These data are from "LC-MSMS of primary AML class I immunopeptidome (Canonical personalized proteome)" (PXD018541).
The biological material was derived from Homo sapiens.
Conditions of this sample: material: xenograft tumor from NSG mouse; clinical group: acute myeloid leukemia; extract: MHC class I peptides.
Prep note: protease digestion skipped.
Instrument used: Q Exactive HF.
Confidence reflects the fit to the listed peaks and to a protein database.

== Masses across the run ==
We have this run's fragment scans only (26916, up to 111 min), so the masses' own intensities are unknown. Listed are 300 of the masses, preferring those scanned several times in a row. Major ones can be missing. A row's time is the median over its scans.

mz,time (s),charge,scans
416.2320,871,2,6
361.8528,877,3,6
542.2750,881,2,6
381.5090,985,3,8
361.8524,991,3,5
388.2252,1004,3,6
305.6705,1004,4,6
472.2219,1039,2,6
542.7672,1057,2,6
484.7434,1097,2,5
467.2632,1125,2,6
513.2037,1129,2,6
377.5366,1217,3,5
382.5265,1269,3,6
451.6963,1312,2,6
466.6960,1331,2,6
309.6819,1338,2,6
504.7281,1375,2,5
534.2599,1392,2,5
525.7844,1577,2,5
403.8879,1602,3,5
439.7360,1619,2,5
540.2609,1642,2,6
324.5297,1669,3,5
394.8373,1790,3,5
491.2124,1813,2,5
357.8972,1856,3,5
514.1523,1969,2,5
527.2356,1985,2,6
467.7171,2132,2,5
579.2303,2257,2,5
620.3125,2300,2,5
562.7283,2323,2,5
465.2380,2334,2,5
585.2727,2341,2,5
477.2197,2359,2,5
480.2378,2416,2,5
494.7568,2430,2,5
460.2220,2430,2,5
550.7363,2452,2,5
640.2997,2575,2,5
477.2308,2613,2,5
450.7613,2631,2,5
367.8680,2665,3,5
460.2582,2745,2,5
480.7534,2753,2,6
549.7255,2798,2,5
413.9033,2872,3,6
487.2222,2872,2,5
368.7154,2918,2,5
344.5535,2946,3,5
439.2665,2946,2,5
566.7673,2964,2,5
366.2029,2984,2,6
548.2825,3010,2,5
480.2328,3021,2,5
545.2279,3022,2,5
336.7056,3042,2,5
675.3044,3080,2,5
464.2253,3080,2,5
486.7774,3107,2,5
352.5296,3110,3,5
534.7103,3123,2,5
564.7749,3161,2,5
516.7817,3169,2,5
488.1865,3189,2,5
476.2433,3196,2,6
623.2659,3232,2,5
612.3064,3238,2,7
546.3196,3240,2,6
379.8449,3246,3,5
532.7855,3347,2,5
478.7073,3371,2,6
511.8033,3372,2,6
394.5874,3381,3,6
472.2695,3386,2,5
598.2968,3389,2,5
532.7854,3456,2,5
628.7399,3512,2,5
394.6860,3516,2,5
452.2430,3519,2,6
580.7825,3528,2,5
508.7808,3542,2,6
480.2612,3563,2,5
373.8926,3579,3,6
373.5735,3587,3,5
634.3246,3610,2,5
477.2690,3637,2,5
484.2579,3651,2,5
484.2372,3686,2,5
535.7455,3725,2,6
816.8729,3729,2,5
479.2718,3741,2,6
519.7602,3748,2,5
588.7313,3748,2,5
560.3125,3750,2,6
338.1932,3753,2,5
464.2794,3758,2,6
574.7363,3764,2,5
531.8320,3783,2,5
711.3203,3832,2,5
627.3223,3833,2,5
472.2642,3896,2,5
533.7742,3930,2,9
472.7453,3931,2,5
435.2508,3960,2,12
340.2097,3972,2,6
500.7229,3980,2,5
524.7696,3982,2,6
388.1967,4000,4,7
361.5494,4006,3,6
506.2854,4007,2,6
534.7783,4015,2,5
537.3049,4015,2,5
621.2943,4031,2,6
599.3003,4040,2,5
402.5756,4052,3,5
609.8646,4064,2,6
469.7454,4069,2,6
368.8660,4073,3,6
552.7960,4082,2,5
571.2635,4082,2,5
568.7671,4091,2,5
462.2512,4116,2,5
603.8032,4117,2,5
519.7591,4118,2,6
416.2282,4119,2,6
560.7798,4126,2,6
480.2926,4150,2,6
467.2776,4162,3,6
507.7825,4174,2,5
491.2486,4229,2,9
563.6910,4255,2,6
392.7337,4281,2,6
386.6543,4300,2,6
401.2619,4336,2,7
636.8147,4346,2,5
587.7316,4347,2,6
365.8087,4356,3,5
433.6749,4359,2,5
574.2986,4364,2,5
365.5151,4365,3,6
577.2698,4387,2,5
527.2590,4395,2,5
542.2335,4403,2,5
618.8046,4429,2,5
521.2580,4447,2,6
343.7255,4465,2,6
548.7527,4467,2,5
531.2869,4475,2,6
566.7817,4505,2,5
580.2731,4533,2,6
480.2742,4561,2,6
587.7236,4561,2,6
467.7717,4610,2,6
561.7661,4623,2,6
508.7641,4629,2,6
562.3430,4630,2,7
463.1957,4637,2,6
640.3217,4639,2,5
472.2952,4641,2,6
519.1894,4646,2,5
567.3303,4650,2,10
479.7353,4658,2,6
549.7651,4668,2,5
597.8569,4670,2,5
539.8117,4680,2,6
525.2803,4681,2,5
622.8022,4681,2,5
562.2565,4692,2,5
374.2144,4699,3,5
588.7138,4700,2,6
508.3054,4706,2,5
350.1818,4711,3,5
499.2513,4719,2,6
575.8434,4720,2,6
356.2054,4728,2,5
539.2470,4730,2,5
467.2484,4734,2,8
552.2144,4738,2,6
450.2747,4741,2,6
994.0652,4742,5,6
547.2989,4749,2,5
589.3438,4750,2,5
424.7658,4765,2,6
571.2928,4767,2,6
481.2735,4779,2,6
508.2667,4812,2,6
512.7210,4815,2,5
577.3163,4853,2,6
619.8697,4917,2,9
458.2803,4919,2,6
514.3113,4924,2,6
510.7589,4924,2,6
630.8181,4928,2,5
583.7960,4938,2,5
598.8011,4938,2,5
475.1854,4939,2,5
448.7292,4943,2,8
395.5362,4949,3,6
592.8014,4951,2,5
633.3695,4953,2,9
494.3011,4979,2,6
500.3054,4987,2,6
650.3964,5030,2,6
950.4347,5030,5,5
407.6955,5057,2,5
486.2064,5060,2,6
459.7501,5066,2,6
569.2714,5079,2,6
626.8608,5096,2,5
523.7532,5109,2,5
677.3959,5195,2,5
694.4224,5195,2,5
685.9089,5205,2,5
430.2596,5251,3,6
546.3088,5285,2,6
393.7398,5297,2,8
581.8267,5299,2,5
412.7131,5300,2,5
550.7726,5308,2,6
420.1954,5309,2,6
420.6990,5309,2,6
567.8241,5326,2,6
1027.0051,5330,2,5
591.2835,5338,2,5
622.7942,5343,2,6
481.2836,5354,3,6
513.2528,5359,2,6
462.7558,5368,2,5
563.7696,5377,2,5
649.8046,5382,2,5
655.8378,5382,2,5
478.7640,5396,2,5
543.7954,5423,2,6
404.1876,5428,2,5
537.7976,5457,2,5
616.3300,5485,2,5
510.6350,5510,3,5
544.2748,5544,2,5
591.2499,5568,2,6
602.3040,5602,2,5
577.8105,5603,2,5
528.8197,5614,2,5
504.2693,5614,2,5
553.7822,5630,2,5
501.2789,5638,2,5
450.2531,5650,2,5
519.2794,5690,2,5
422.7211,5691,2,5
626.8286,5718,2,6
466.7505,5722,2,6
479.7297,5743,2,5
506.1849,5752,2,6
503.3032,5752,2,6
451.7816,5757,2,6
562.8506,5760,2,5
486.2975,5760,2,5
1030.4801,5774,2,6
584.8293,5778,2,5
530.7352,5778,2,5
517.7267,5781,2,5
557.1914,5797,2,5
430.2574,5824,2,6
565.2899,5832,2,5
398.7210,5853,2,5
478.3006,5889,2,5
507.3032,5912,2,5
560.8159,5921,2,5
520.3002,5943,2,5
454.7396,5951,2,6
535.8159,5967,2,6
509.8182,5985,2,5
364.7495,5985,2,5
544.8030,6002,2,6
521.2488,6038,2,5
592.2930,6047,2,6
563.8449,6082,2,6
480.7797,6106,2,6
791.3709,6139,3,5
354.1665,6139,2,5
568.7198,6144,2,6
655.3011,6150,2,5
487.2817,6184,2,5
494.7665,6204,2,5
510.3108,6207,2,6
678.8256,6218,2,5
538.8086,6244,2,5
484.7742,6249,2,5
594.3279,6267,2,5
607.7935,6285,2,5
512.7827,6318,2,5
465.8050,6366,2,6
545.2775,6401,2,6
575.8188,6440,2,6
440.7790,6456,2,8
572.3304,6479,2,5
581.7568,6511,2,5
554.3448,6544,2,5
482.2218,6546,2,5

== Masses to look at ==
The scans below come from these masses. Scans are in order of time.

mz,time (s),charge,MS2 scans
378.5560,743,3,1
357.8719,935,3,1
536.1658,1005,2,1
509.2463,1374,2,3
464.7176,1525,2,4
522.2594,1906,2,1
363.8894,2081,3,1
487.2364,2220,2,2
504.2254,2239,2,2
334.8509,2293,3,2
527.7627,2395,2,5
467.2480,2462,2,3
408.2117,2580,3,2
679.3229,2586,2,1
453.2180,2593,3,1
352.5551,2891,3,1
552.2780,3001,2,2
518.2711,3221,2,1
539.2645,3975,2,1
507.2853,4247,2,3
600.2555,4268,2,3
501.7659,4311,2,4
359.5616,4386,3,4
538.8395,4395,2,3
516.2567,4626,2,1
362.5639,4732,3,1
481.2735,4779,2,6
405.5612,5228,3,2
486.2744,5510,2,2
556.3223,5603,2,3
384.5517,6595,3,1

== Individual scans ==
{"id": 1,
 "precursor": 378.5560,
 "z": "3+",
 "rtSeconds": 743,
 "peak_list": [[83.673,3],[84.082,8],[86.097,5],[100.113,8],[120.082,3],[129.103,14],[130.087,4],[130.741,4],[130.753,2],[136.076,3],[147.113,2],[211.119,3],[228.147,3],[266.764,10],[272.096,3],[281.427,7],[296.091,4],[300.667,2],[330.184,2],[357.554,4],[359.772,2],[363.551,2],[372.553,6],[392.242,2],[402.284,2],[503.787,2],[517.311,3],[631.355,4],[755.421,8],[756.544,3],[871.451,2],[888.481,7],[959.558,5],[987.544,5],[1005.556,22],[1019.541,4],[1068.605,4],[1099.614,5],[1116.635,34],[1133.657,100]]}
Peak annotations: y1 (147.113), y3 (402.284), y4 (517.311), y5 (631.355), b2 (228.147), b7 (888.481), b8 (987.544), y1-H2O (129.103), y1-NH3 (130.087), b2-NH3 (211.119), b5-NH3++ (300.667), b7-NH3 (871.451), a8 (959.558), precursor-H2O+++ (372.553), precursor (1133.657), imm. K-NH3 (84.082), imm. F (120.082)
Peptide candidates:
* ARFKNDRVK (confidence 0.90)

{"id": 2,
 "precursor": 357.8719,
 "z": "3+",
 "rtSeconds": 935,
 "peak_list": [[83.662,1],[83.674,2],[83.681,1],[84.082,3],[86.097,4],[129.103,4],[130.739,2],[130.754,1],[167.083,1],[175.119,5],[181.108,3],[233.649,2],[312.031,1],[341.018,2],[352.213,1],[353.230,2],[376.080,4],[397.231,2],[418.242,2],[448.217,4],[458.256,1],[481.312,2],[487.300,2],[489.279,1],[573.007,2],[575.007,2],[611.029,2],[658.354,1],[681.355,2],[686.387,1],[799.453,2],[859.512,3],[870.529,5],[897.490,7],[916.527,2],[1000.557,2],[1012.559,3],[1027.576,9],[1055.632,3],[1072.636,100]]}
Peak annotations: y1 (175.119), y4 (448.217), y6 (658.354), y8++ (458.256), b8 (897.490), b3-NH3 (397.231), imm. L/I (86.097)
Peptide candidates:
* RRTPIGTDR (confidence 0.90)

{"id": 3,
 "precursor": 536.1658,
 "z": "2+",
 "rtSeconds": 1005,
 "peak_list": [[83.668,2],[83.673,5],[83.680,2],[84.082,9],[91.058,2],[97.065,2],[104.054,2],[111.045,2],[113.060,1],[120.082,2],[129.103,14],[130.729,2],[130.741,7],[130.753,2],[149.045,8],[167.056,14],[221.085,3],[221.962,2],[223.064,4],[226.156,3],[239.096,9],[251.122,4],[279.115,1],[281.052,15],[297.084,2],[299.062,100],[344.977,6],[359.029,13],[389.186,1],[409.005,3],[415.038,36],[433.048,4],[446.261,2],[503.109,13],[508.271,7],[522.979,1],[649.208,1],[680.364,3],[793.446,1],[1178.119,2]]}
Peak annotations: none
Peptide candidates: unidentified

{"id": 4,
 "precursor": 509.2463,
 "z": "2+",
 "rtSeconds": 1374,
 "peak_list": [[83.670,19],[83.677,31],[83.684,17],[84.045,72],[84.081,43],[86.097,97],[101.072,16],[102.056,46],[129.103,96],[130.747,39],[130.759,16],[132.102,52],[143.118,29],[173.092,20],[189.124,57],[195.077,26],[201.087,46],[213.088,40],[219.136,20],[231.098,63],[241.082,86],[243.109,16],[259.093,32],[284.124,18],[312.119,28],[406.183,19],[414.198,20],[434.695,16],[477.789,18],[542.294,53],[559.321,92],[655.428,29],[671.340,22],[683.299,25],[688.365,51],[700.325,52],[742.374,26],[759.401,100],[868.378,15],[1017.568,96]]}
Peak annotations: y1 (132.102), y2 (189.124), y5 (559.321), y6 (688.365), y7 (759.401), b2 (259.093), y4-NH3 (414.198), y5-NH3 (542.294), y6-NH3 (671.340), y7-NH3 (742.374), b2-H2O (241.082), b3-H2O (312.119), b6-H2O (683.299), b7-H2O++ (406.183), b8-H2O (868.378), b8-H2O++ (434.695), a1 (102.056), a2 (231.098), EA-CO internal (173.092), EA internal (201.087), NQ internal (243.109), imm. E-H2O (84.045), imm. K-NH3 (84.081), imm. L/I (86.097), imm. Q (101.072)
Peptide candidates:
* EEAEKNQGL (confidence 0.99)

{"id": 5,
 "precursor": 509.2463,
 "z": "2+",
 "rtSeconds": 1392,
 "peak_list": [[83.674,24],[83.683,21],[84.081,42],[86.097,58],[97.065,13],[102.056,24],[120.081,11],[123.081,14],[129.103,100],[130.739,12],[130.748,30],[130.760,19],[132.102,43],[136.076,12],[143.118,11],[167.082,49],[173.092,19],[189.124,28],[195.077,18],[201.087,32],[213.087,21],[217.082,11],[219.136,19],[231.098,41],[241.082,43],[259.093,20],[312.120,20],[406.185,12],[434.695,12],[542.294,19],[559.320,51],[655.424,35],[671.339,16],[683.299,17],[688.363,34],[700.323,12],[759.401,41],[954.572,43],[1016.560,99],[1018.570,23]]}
The same precursor as scan 4 and at about the same time. Shared peaks include scan 4's b2, y1, y2, y5, y6 and y7.
Peak annotations: y1 (132.102), y2 (189.124), y5 (559.320), y6 (688.363), y7 (759.401), b2 (259.093), y5-NH3 (542.294), y6-NH3 (671.339), b2-H2O (241.082), b3-H2O (312.120), b6-H2O (683.299), b7-H2O++ (406.185), b8-H2O++ (434.695), a1 (102.056), a2 (231.098), EA-CO internal (173.092), EA internal (201.087), imm. K-NH3 (84.081), imm. L/I (86.097)
Peptide candidates:
* EEAEKNQGL (confidence 0.99)

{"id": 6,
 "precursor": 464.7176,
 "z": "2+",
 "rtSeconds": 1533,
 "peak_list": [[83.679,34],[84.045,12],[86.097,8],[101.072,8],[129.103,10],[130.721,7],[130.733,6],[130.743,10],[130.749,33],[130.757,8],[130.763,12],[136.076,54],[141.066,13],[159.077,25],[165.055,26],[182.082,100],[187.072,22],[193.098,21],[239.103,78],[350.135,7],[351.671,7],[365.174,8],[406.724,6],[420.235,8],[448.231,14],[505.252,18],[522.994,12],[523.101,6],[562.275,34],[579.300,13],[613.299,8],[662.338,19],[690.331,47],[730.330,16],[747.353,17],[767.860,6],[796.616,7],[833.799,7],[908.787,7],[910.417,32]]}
Peak annotations: y1 (182.082), y2 (239.103), b4 (448.231), b5 (505.252), b6 (562.275), b7 (690.331), b8 (747.353), y3-NH3 (350.135), b8-NH3 (730.330), b8-H2O++ (365.174), a4 (420.235), a7 (662.338), imm. Q-NH3 (84.045), imm. Q (101.072), imm. Y (136.076)
Peptide candidates:
* GRYAGGQGY (confidence 0.99)

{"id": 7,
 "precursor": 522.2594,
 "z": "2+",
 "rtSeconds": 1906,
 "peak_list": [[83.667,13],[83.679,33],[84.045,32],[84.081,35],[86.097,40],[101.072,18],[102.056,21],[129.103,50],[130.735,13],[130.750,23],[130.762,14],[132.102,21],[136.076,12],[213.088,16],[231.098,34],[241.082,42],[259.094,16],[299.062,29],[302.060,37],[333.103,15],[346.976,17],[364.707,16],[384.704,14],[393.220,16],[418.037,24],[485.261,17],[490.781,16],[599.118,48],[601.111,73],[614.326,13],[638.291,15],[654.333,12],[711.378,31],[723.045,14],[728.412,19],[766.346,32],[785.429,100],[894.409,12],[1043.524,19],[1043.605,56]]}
Peak annotations: y1 (132.102), y6 (728.412), y6++ (364.707), y7 (785.429), y7++ (393.220), b2 (259.094), y5-NH3 (614.326), y6-NH3 (711.378), y7-NH3++ (384.704), b2-H2O (241.082), b6-H2O (638.291), b7-H2O (766.346), b8-H2O (894.409), a1 (102.056), a2 (231.098), imm. E-H2O (84.045), imm. L/I (86.097), imm. Q (101.072)
Peptide candidates:
* EEGPSRQQL (confidence 0.90)

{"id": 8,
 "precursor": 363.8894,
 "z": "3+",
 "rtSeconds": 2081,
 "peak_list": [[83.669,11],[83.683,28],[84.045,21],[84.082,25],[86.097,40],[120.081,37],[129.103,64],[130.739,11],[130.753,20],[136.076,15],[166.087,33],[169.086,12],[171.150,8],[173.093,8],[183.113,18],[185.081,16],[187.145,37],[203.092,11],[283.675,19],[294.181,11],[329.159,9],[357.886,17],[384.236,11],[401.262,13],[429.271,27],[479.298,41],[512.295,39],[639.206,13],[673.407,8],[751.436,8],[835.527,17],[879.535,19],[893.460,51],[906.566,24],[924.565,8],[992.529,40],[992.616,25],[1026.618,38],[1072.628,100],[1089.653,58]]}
Peak annotations: y2 (294.181), y4 (479.298), b4 (384.236), b5 (512.295), y1-H2O (129.103), precursor-H2O+++ (357.886), precursor (1089.653), imm. Q-NH3 (84.045), imm. K-NH3 (84.082), imm. L/I (86.097), imm. F (120.081)
Peptide candidates:
* GRIGQVGKFK (confidence 0.90)

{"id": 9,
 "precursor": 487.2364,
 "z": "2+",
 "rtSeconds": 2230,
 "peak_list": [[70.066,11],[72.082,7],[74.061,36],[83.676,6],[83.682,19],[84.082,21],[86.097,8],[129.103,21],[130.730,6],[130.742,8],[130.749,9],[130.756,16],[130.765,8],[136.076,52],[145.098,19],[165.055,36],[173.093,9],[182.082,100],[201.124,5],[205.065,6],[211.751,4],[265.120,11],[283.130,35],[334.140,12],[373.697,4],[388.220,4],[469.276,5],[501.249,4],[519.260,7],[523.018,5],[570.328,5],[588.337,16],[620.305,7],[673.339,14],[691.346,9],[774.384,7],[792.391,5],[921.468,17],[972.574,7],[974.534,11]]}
Peak annotations: y1 (182.082), y2 (283.130), b2 (173.093), b4 (388.220), b6 (588.337), b7 (691.346), b8 (792.391), y2-H2O (265.120), b5-H2O (469.276), b6-H2O (570.328), b7-H2O (673.339), b8-H2O (774.384), a1 (74.061), a2 (145.098), VT internal (201.124), TC internal (205.065), imm. V (72.082), imm. K-NH3 (84.082), imm. Y (136.076)
Peptide candidates:
* TAKSVTCTY (confidence 0.99)

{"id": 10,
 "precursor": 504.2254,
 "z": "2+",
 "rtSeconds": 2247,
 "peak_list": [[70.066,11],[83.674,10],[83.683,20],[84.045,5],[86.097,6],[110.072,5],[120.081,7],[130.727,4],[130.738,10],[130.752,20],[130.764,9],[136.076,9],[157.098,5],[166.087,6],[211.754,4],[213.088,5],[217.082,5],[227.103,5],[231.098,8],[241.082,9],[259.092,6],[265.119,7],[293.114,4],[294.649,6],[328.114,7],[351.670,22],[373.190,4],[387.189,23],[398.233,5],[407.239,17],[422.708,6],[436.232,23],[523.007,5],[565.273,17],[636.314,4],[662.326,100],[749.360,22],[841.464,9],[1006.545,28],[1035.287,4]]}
Peak annotations: y1 (166.087), y4 (436.232), y5 (565.273), y6 (662.326), y7 (749.360), b2 (259.092), b2-H2O (241.082), b3-H2O (328.114), a2 (231.098), ES internal (217.082), PE internal (227.103), imm. P (70.066), imm. E-H2O (84.045), imm. F (120.081)
Peptide candidates:
* EESPEGGRF (confidence 0.99)

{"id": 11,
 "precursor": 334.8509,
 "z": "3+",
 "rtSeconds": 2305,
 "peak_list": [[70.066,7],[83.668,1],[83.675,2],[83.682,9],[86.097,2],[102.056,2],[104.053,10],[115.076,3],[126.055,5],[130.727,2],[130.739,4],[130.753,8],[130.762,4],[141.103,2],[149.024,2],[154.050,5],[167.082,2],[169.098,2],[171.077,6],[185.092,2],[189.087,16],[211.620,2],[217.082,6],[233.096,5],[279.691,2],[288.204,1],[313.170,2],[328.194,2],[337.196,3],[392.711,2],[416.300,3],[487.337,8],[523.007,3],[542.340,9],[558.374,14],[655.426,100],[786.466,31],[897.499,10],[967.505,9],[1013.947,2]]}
Peak annotations: y2 (288.204), y3 (416.300), y4 (487.337), y5 (558.374), y5++ (279.691), y6 (655.426), y7 (786.466), b2 (217.082), y8-H2O (897.499), a2 (189.087), PA-CO internal (141.103), PA internal (169.098), imm. P (70.066), imm. L/I (86.097), imm. E (102.056), imm. M (104.053)
Peptide candidates:
* SEMPAAKRL (confidence 0.99)

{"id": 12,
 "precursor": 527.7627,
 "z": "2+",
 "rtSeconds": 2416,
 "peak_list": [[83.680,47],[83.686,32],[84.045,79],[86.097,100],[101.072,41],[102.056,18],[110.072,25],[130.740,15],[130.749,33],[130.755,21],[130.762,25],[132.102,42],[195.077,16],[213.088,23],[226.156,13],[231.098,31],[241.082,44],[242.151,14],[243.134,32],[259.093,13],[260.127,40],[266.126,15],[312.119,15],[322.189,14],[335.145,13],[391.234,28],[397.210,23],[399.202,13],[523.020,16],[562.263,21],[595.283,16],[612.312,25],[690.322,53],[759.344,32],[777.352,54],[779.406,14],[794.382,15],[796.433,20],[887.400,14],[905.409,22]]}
Peak annotations: y1 (132.102), y5 (612.312), y7 (796.433), b2 (259.093), y2-H2O (242.151), y2-NH3 (243.134), y5-NH3 (595.283), y7-NH3 (779.406), b2-H2O (241.082), b3-H2O (312.119), b5-H2O (562.263), b6-H2O (690.322), b7-H2O (777.352), b8-H2O (905.409), a1 (102.056), a2 (231.098), HQ internal (266.126), AIH internal (322.189), imm. E-H2O (84.045), imm. L/I (86.097), imm. Q (101.072), imm. H (110.072)
Peptide candidates:
* EEAIHQSQL (confidence 0.90)

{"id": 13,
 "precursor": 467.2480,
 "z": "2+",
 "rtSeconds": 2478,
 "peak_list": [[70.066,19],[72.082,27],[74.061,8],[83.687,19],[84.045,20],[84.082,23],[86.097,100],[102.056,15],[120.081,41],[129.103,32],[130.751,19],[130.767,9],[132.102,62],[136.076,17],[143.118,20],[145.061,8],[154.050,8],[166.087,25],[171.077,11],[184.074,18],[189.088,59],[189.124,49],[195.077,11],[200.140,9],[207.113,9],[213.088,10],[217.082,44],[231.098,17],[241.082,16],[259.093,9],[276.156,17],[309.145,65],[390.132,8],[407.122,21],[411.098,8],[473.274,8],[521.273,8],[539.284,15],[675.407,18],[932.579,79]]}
Peak annotations: y1 (132.102), y2 (189.124), y3 (276.156), y7 (675.407), b2 (259.093), b2-H2O (241.082), b5-H2O (539.284), a1 (102.056), a2 (231.098), imm. V (72.082), imm. T (74.061), imm. E-H2O (84.045), imm. K-NH3 (84.082), imm. L/I (86.097)
Peptide candidates:
* EEAKVTSGL (confidence 0.99)

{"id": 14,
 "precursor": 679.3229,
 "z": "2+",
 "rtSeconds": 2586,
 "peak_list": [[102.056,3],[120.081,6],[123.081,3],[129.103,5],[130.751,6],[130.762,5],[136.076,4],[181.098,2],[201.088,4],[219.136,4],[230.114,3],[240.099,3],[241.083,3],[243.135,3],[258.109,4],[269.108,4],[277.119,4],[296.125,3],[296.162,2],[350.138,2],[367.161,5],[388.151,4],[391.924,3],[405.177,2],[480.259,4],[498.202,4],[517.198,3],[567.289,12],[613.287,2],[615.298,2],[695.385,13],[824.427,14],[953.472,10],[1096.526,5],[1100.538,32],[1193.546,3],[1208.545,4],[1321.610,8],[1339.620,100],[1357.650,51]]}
Peak annotations: y4 (480.259), y5 (567.289), y6 (695.385), y7 (824.427), y8 (953.472), y9 (1100.538), y10++ (615.298), b2 (258.109), b3 (405.177), b2-H2O (240.099), b2-NH3 (241.083), b3-NH3 (388.151), b4-NH3 (517.198), a2 (230.114), precursor (1357.650), imm. E (102.056), imm. F (120.081)
Peptide candidates:
* QEFEEKSGRTF (confidence 0.99)

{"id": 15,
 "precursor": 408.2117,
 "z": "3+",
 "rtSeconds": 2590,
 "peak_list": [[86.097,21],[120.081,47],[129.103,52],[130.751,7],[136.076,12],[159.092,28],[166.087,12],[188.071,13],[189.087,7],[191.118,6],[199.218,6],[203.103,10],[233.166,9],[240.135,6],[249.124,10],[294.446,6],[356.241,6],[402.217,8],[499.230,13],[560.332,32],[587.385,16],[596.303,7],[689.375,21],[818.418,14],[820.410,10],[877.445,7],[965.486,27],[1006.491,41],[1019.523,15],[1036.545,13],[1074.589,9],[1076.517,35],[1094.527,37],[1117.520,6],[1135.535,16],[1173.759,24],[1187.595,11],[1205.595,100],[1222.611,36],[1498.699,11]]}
Peak annotations: y4 (560.332), y5 (689.375), y6 (818.418), y7 (965.486), y8 (1094.527), y8-H2O (1076.517), b2-H2O (240.135), ARK internal (356.241), imm. F (120.081), imm. W (159.092)
Peptide candidates:
* KEFEEARKW (confidence 0.99)

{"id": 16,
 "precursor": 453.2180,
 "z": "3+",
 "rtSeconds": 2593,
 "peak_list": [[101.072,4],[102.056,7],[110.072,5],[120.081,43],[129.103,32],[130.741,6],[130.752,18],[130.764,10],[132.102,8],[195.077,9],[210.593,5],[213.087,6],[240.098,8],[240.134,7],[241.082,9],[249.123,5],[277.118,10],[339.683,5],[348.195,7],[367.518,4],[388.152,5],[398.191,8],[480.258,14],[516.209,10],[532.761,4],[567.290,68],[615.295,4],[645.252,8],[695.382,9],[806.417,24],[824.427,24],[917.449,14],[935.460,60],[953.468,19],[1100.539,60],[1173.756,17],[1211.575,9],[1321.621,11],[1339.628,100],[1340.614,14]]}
The same neutral mass as scan 14, in a different charge state and at about the same time. The peaks in common include that scan's y4, y5, y6, y7, y8, y9 and y10++.
Peak annotations: y4 (480.258), y5 (567.290), y6 (695.382), y6++ (348.195), y7 (824.427), y8 (953.468), y9 (1100.539), y9+++ (367.518), y10++ (615.295), y2-H2O (249.123), y6-NH3++ (339.683), y7-H2O (806.417), y8-H2O (935.460), y10-H2O (1211.575), b2-H2O (240.098), b2-NH3 (241.082), b3-NH3 (388.152), b4-H2O (516.209), b5-H2O (645.252), a1 (101.072), EF internal (277.118), imm. E (102.056), imm. F (120.081)
Peptide candidates:
* QEFEEKSGRTF (confidence 0.99)

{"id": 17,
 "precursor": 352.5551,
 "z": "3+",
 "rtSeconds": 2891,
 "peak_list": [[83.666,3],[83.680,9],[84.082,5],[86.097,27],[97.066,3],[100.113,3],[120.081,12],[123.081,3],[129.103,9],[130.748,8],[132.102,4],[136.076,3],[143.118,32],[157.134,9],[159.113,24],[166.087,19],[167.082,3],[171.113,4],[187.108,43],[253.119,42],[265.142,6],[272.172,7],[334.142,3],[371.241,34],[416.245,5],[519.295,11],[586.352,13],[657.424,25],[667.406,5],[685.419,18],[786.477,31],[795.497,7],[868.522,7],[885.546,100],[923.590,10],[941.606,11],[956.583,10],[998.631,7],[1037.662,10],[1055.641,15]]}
Peak annotations: y3 (371.241), y7 (885.546), y8 (998.631), b2 (171.113), b5 (586.352), b6 (685.419), y7-NH3 (868.522), b6-H2O (667.406), a2 (143.118), a6 (657.424), MRK internal (416.245), imm. K-NH3 (84.082), imm. L/I (86.097)
Peptide candidates:
* GLMRKVPRV (confidence 0.99)

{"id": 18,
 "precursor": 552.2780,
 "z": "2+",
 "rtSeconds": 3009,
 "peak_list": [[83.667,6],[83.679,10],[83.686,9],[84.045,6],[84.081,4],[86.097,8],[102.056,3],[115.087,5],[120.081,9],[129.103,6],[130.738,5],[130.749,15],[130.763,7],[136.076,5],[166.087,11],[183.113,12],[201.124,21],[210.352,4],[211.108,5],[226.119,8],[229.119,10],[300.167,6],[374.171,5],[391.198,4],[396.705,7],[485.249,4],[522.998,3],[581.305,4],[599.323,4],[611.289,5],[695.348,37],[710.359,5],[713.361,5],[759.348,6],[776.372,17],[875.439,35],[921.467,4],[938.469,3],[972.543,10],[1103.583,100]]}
Peak annotations: y1 (166.087), y3 (391.198), y6 (776.372), y7 (875.439), b2 (229.119), b5 (599.323), b6 (713.361), b8 (938.469), y3-NH3 (374.171), y6-NH3 (759.348), b2-H2O (211.108), b5-H2O (581.305), b6-H2O (695.348), b7-H2O++ (396.705), a1 (102.056), a2 (201.124), PQ internal (226.119), VDRN internal (485.249), imm. E-H2O (84.045), imm. F (120.081)
Peptide candidates:
* EVVDRNPQF (confidence 0.99)

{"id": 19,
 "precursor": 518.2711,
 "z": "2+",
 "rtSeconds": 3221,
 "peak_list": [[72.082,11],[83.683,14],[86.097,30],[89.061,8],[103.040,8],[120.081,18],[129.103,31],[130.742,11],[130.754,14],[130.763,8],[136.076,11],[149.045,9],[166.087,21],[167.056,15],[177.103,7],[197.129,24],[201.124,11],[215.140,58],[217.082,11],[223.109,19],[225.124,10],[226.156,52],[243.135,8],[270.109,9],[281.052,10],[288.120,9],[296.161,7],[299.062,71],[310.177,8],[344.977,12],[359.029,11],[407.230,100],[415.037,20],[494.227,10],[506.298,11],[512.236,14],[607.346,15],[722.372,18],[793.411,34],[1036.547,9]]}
Peak annotations: y2 (310.177), y3 (407.230), y4 (506.298), y5 (607.346), y6 (722.372), y7 (793.411), b2 (243.135), b2-H2O (225.124), b3-H2O (296.161), b5-H2O (512.236), a2 (215.140), VP internal (197.129), TV internal (201.124), DT internal (217.082), PK internal (226.156), ADT-H2O internal (270.109), ADT internal (288.120), imm. V (72.082), imm. L/I (86.097), imm. Y (136.076)
Peptide candidates:
* EIADTVPKY (confidence 0.99)

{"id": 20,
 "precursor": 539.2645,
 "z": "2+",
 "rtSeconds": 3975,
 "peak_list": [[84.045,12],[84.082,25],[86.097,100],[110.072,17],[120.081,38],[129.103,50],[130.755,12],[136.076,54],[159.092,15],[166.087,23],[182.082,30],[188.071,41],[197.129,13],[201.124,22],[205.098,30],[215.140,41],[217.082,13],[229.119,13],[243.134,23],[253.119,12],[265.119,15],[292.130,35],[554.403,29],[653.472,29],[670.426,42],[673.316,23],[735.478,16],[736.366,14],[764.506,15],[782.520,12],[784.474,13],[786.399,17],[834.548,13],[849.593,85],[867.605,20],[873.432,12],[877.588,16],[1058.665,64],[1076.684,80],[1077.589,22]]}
Peak annotations: y1 (205.098), y2 (292.130), b6 (673.316), b7 (786.399), b8 (873.432), imm. E-H2O (84.045), imm. K-NH3 (84.082), imm. L/I (86.097), imm. W (159.092)
Peptide candidates:
* KESEAQISW (confidence 0.90)

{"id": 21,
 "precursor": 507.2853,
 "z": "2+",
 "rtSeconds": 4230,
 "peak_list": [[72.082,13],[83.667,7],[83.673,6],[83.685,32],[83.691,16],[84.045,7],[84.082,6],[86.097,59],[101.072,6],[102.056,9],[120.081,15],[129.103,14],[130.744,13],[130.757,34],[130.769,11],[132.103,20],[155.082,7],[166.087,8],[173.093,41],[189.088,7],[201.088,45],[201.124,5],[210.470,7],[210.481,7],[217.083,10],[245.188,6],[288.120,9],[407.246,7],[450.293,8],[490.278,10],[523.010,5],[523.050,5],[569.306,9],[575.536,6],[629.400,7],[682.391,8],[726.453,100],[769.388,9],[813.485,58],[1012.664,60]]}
Peak annotations: y1 (132.103), y2 (245.188), y5 (629.400), y6 (726.453), y7 (813.485), y7++ (407.246), b2 (201.088), b3 (288.120), b7 (769.388), a2 (173.093), ES-CO internal (189.088), ES internal (217.083), imm. V (72.082), imm. E-H2O (84.045), imm. L/I (86.097), imm. E (102.056)
Peptide candidates:
* AESPERVLL (confidence 0.99)

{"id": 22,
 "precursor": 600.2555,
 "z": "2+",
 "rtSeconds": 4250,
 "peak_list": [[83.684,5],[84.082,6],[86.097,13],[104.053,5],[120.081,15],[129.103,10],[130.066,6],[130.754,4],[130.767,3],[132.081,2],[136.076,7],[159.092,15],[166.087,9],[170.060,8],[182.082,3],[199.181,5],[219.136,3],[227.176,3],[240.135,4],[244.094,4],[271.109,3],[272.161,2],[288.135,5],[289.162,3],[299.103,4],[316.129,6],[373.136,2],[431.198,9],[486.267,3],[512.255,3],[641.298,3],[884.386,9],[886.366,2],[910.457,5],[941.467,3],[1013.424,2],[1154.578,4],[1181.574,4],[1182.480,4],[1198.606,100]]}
Peak annotations: y1 (166.087), y4 (512.255), y5 (641.298), y7 (884.386), y8 (1013.424), b2 (316.129), b7-NH3 (886.366), a2 (288.135), ENE internal (373.136), imm. K-NH3 (84.082), imm. M (104.053), imm. F (120.081), imm. W (159.092)
Peptide candidates:
* WENEEKSMF (confidence 0.99)

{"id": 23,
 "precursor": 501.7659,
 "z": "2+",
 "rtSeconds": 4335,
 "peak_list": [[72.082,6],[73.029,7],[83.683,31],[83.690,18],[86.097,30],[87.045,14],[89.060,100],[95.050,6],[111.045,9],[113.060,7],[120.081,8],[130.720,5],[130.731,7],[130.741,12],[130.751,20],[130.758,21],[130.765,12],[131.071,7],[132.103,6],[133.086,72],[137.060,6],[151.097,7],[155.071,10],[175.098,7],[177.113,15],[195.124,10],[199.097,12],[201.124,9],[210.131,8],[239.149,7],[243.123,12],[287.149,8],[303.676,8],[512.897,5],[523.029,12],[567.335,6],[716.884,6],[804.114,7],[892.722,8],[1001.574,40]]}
Peak annotations: none
Peptide candidates: unknown

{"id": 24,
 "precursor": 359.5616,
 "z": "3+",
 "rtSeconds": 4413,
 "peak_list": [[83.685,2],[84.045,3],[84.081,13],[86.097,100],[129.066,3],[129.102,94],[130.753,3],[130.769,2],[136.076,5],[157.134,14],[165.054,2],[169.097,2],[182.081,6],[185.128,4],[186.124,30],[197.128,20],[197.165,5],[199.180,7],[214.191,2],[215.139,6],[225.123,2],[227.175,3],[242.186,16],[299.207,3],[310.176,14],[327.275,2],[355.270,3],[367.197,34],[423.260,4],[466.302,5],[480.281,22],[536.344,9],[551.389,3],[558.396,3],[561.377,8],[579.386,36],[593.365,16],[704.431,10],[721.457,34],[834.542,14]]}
Peak annotations: y1 (182.081), y2 (310.176), y3 (367.197), y4 (480.281), y5 (593.365), y6 (721.457), y7 (834.542), y6-NH3 (704.431), b2-H2O (225.123), b4-H2O (466.302), b5-H2O (579.386), a2 (215.139), GK internal (186.124), II-CO internal (199.180), IK-CO internal (214.191), II internal (227.175), IK internal (242.186), IGK internal (299.207), IIK internal (355.270), imm. E-H2O (84.045), imm. K-NH3 (84.081), imm. L/I (86.097), imm. Y (136.076)
Peptide candidates:
* EIIKIIGKY (confidence 0.99)

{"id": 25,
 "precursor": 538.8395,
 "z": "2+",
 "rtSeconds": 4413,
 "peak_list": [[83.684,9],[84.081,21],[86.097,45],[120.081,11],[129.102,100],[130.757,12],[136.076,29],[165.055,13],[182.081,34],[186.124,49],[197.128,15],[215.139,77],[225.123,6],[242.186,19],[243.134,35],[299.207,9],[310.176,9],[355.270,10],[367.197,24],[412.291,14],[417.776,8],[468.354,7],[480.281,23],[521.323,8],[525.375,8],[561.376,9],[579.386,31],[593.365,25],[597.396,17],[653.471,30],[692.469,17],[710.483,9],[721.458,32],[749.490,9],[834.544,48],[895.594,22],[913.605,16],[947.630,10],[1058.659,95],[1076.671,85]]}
The same neutral mass as scan 24, in a different charge state and at about the same time. Recurring here: scan 24's y1, y2, y3, y4, y5, y6 and y7.
Peak annotations: y1 (182.081), y2 (310.176), y3 (367.197), y4 (480.281), y5 (593.365), y6 (721.458), y7 (834.544), y7++ (417.776), y8 (947.630), b2 (243.134), b5 (597.396), b6 (710.483), b8 (895.594), b2-H2O (225.123), b5-H2O (579.386), b6-H2O (692.469), b7-H2O (749.490), a2 (215.139), precursor (1076.671), GK internal (186.124), IK internal (242.186), IGK internal (299.207), IIK internal (355.270), KIIG internal (412.291), IIKI internal (468.354), imm. K-NH3 (84.081), imm. L/I (86.097), imm. Y (136.076)
Peptide candidates:
* EIIKIIGKY (confidence 0.99)

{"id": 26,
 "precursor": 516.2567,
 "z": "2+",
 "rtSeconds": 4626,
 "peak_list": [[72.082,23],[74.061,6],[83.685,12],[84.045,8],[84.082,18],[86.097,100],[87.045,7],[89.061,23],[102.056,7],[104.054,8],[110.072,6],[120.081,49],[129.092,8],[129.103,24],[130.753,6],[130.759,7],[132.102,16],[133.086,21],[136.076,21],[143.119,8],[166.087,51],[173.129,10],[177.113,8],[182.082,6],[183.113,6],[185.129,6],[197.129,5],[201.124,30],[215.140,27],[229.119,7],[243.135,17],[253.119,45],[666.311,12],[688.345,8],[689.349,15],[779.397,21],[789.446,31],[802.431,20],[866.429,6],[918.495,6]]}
Peak annotations: y1 (166.087), y2 (253.119), b6 (666.311), b7 (779.397), b8 (866.429), LS-CO internal (173.129), LS-H2O internal (183.113), LS internal (201.124), imm. T (74.061), imm. E-H2O (84.045), imm. K-NH3 (84.082), imm. L/I (86.097), imm. E (102.056), imm. F (120.081), imm. Y (136.076)
Peptide candidates:
* KETSYGLSF (confidence 0.90)

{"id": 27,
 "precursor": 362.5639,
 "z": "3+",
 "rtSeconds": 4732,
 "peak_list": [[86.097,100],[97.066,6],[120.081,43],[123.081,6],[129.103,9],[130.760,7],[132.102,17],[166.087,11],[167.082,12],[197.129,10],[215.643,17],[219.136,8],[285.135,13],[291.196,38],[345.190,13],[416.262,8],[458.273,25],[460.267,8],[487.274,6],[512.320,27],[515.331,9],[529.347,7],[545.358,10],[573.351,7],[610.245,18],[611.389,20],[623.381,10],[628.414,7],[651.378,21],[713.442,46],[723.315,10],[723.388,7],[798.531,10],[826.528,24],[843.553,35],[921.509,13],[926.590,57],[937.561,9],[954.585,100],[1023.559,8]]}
Peak annotations: y1 (132.102), y4 (529.347), y5 (628.414), b3 (345.190), b4 (458.273), b6 (713.442), b7 (826.528), b8 (954.585), y4-NH3 (512.320), y5-NH3 (611.389), b8-NH3 (937.561), a7 (798.531), a8 (926.590), imm. L/I (86.097)
Peptide candidates:
* SRTLVRLQL (confidence 0.99)

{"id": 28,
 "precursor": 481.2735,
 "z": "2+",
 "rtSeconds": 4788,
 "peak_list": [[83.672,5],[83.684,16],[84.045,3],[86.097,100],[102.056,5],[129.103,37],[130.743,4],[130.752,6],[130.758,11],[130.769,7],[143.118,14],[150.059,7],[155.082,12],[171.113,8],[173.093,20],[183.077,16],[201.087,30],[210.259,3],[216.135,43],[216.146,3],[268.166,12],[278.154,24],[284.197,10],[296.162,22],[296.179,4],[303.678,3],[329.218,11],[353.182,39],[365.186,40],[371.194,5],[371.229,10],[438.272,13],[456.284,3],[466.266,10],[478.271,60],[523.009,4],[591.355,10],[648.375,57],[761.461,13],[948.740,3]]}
Peak annotations: y1 (150.059), y2 (278.154), y3 (365.186), y4 (478.271), y5 (591.355), y5++ (296.179), y6 (648.375), y7 (761.461), b2 (201.087), b4 (371.194), b2-H2O (183.077), b3-H2O (296.162), b4-H2O (353.182), b5-H2O (466.266), a1 (102.056), a2 (173.093), IG-CO internal (143.118), IG internal (171.113), SK internal (216.135), IGI internal (284.197), ISK internal (329.218), GIIS internal (371.229), imm. E-H2O (84.045), imm. L/I (86.097)
Peptide candidates:
* EAIGIISKM (confidence 0.99)

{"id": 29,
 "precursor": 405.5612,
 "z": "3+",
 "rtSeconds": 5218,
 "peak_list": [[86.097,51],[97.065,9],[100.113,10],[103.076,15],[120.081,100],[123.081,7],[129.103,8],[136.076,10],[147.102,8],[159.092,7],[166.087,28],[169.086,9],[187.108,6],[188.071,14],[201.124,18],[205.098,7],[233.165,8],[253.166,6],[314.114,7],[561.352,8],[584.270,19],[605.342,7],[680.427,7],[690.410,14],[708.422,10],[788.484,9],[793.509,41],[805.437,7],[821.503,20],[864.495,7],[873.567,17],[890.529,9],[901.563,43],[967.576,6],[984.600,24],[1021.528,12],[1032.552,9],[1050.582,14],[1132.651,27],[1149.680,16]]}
Peak annotations: y1 (166.087), b4 (561.352), b5 (708.422), b6 (821.503), b2-NH3 (253.166), b5-H2O (690.410), b8-NH3 (1032.552), a5 (680.427), a6 (793.509), imm. L/I (86.097), imm. F (120.081), imm. Y (136.076)
Peptide candidates:
* LRYKFLNNF (confidence 0.99)

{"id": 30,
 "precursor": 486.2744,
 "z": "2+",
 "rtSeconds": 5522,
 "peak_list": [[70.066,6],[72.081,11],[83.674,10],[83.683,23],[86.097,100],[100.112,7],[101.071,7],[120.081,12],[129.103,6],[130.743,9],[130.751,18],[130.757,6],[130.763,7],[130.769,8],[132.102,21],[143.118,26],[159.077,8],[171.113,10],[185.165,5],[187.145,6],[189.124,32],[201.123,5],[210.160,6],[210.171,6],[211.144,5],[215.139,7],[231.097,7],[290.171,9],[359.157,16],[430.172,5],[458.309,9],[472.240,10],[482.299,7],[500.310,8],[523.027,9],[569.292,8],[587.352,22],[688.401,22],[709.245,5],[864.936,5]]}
Peak annotations: y1 (132.102), y2 (189.124), y3 (290.171), y5 (500.310), b2 (231.097), b3 (359.157), b4 (472.240), b5 (569.292), y2-H2O (171.113), y5-H2O (482.299), TG internal (159.077), LT-CO internal (187.145), LP internal (211.144), LT internal (215.139), imm. P (70.066), imm. L/I (86.097), imm. Q (101.071)
Peptide candidates:
* TEQLPLTGL (confidence 0.99)

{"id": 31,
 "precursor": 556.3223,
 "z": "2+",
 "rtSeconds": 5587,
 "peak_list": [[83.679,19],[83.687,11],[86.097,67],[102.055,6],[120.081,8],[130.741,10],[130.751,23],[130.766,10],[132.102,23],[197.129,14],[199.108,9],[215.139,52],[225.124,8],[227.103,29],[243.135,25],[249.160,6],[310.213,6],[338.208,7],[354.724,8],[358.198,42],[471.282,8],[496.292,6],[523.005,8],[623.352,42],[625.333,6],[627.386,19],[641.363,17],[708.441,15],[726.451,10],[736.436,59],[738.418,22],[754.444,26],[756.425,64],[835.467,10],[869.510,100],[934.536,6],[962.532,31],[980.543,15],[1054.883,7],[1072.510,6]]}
Peak annotations: y1 (132.102), y3 (358.198), y4 (471.282), y5 (627.386), y6 (756.425), y7 (869.510), b2 (243.135), b5 (641.363), b6 (754.444), b8 (980.543), y6-H2O (738.418), b2-H2O (225.124), b3-H2O (338.208), b5-H2O (623.352), b6-H2O (736.436), b8-H2O (962.532), a1 (102.055), a2 (215.139), a6 (726.451), PE-CO internal (199.108), PE internal (227.103), ERIP internal (496.292), imm. L/I (86.097)
Peptide candidates:
* ELIERIPEL (confidence 0.99)

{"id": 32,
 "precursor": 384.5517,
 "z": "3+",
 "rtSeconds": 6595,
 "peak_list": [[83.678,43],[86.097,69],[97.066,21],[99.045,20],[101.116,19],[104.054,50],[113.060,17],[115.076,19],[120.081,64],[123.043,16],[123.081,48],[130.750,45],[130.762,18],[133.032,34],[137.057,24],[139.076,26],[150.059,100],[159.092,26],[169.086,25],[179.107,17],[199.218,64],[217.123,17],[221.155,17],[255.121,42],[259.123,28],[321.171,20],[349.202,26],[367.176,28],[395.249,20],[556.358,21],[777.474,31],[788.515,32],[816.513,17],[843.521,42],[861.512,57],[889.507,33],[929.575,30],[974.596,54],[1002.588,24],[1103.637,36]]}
Peak annotations: y1 (150.059), b5 (556.358), b7 (889.507), b8 (1002.588), a7 (861.512), a8 (974.596), imm. L/I (86.097), imm. M (104.054), imm. F (120.081), imm. W (159.092)
Peptide candidates:
* GRTKLFWLM (confidence 0.90)

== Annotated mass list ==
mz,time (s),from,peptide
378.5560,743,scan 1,ARFKNDRVK
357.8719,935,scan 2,RRTPIGTDR
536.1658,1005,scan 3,unlabelled
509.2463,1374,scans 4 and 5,EEAEKNQGL
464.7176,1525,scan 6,GRYAGGQGY
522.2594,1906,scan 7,EEGPSRQQL
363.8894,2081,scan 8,GRIGQVGKFK
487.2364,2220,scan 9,TAKSVTCTY
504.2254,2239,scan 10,EESPEGGRF
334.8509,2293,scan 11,SEMPAAKRL
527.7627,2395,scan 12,EEAIHQSQL
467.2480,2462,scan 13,EEAKVTSGL
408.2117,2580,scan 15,KEFEEARKW
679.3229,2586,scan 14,QEFEEKSGRTF
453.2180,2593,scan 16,QEFEEKSGRTF
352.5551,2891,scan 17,GLMRKVPRV
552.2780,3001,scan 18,EVVDRNPQF
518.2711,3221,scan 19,EIADTVPKY
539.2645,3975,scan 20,KESEAQISW
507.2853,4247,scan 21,AESPERVLL
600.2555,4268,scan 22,WENEEKSMF
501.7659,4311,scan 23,unlabelled
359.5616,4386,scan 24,EIIKIIGKY
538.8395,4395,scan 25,EIIKIIGKY
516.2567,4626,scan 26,KETSYGLSF
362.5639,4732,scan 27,SRTLVRLQL
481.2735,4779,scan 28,EAIGIISKM
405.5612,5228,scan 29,LRYKFLNNF
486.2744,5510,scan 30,TEQLPLTGL
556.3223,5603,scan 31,ELIERIPEL
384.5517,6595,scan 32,GRTKLFWLM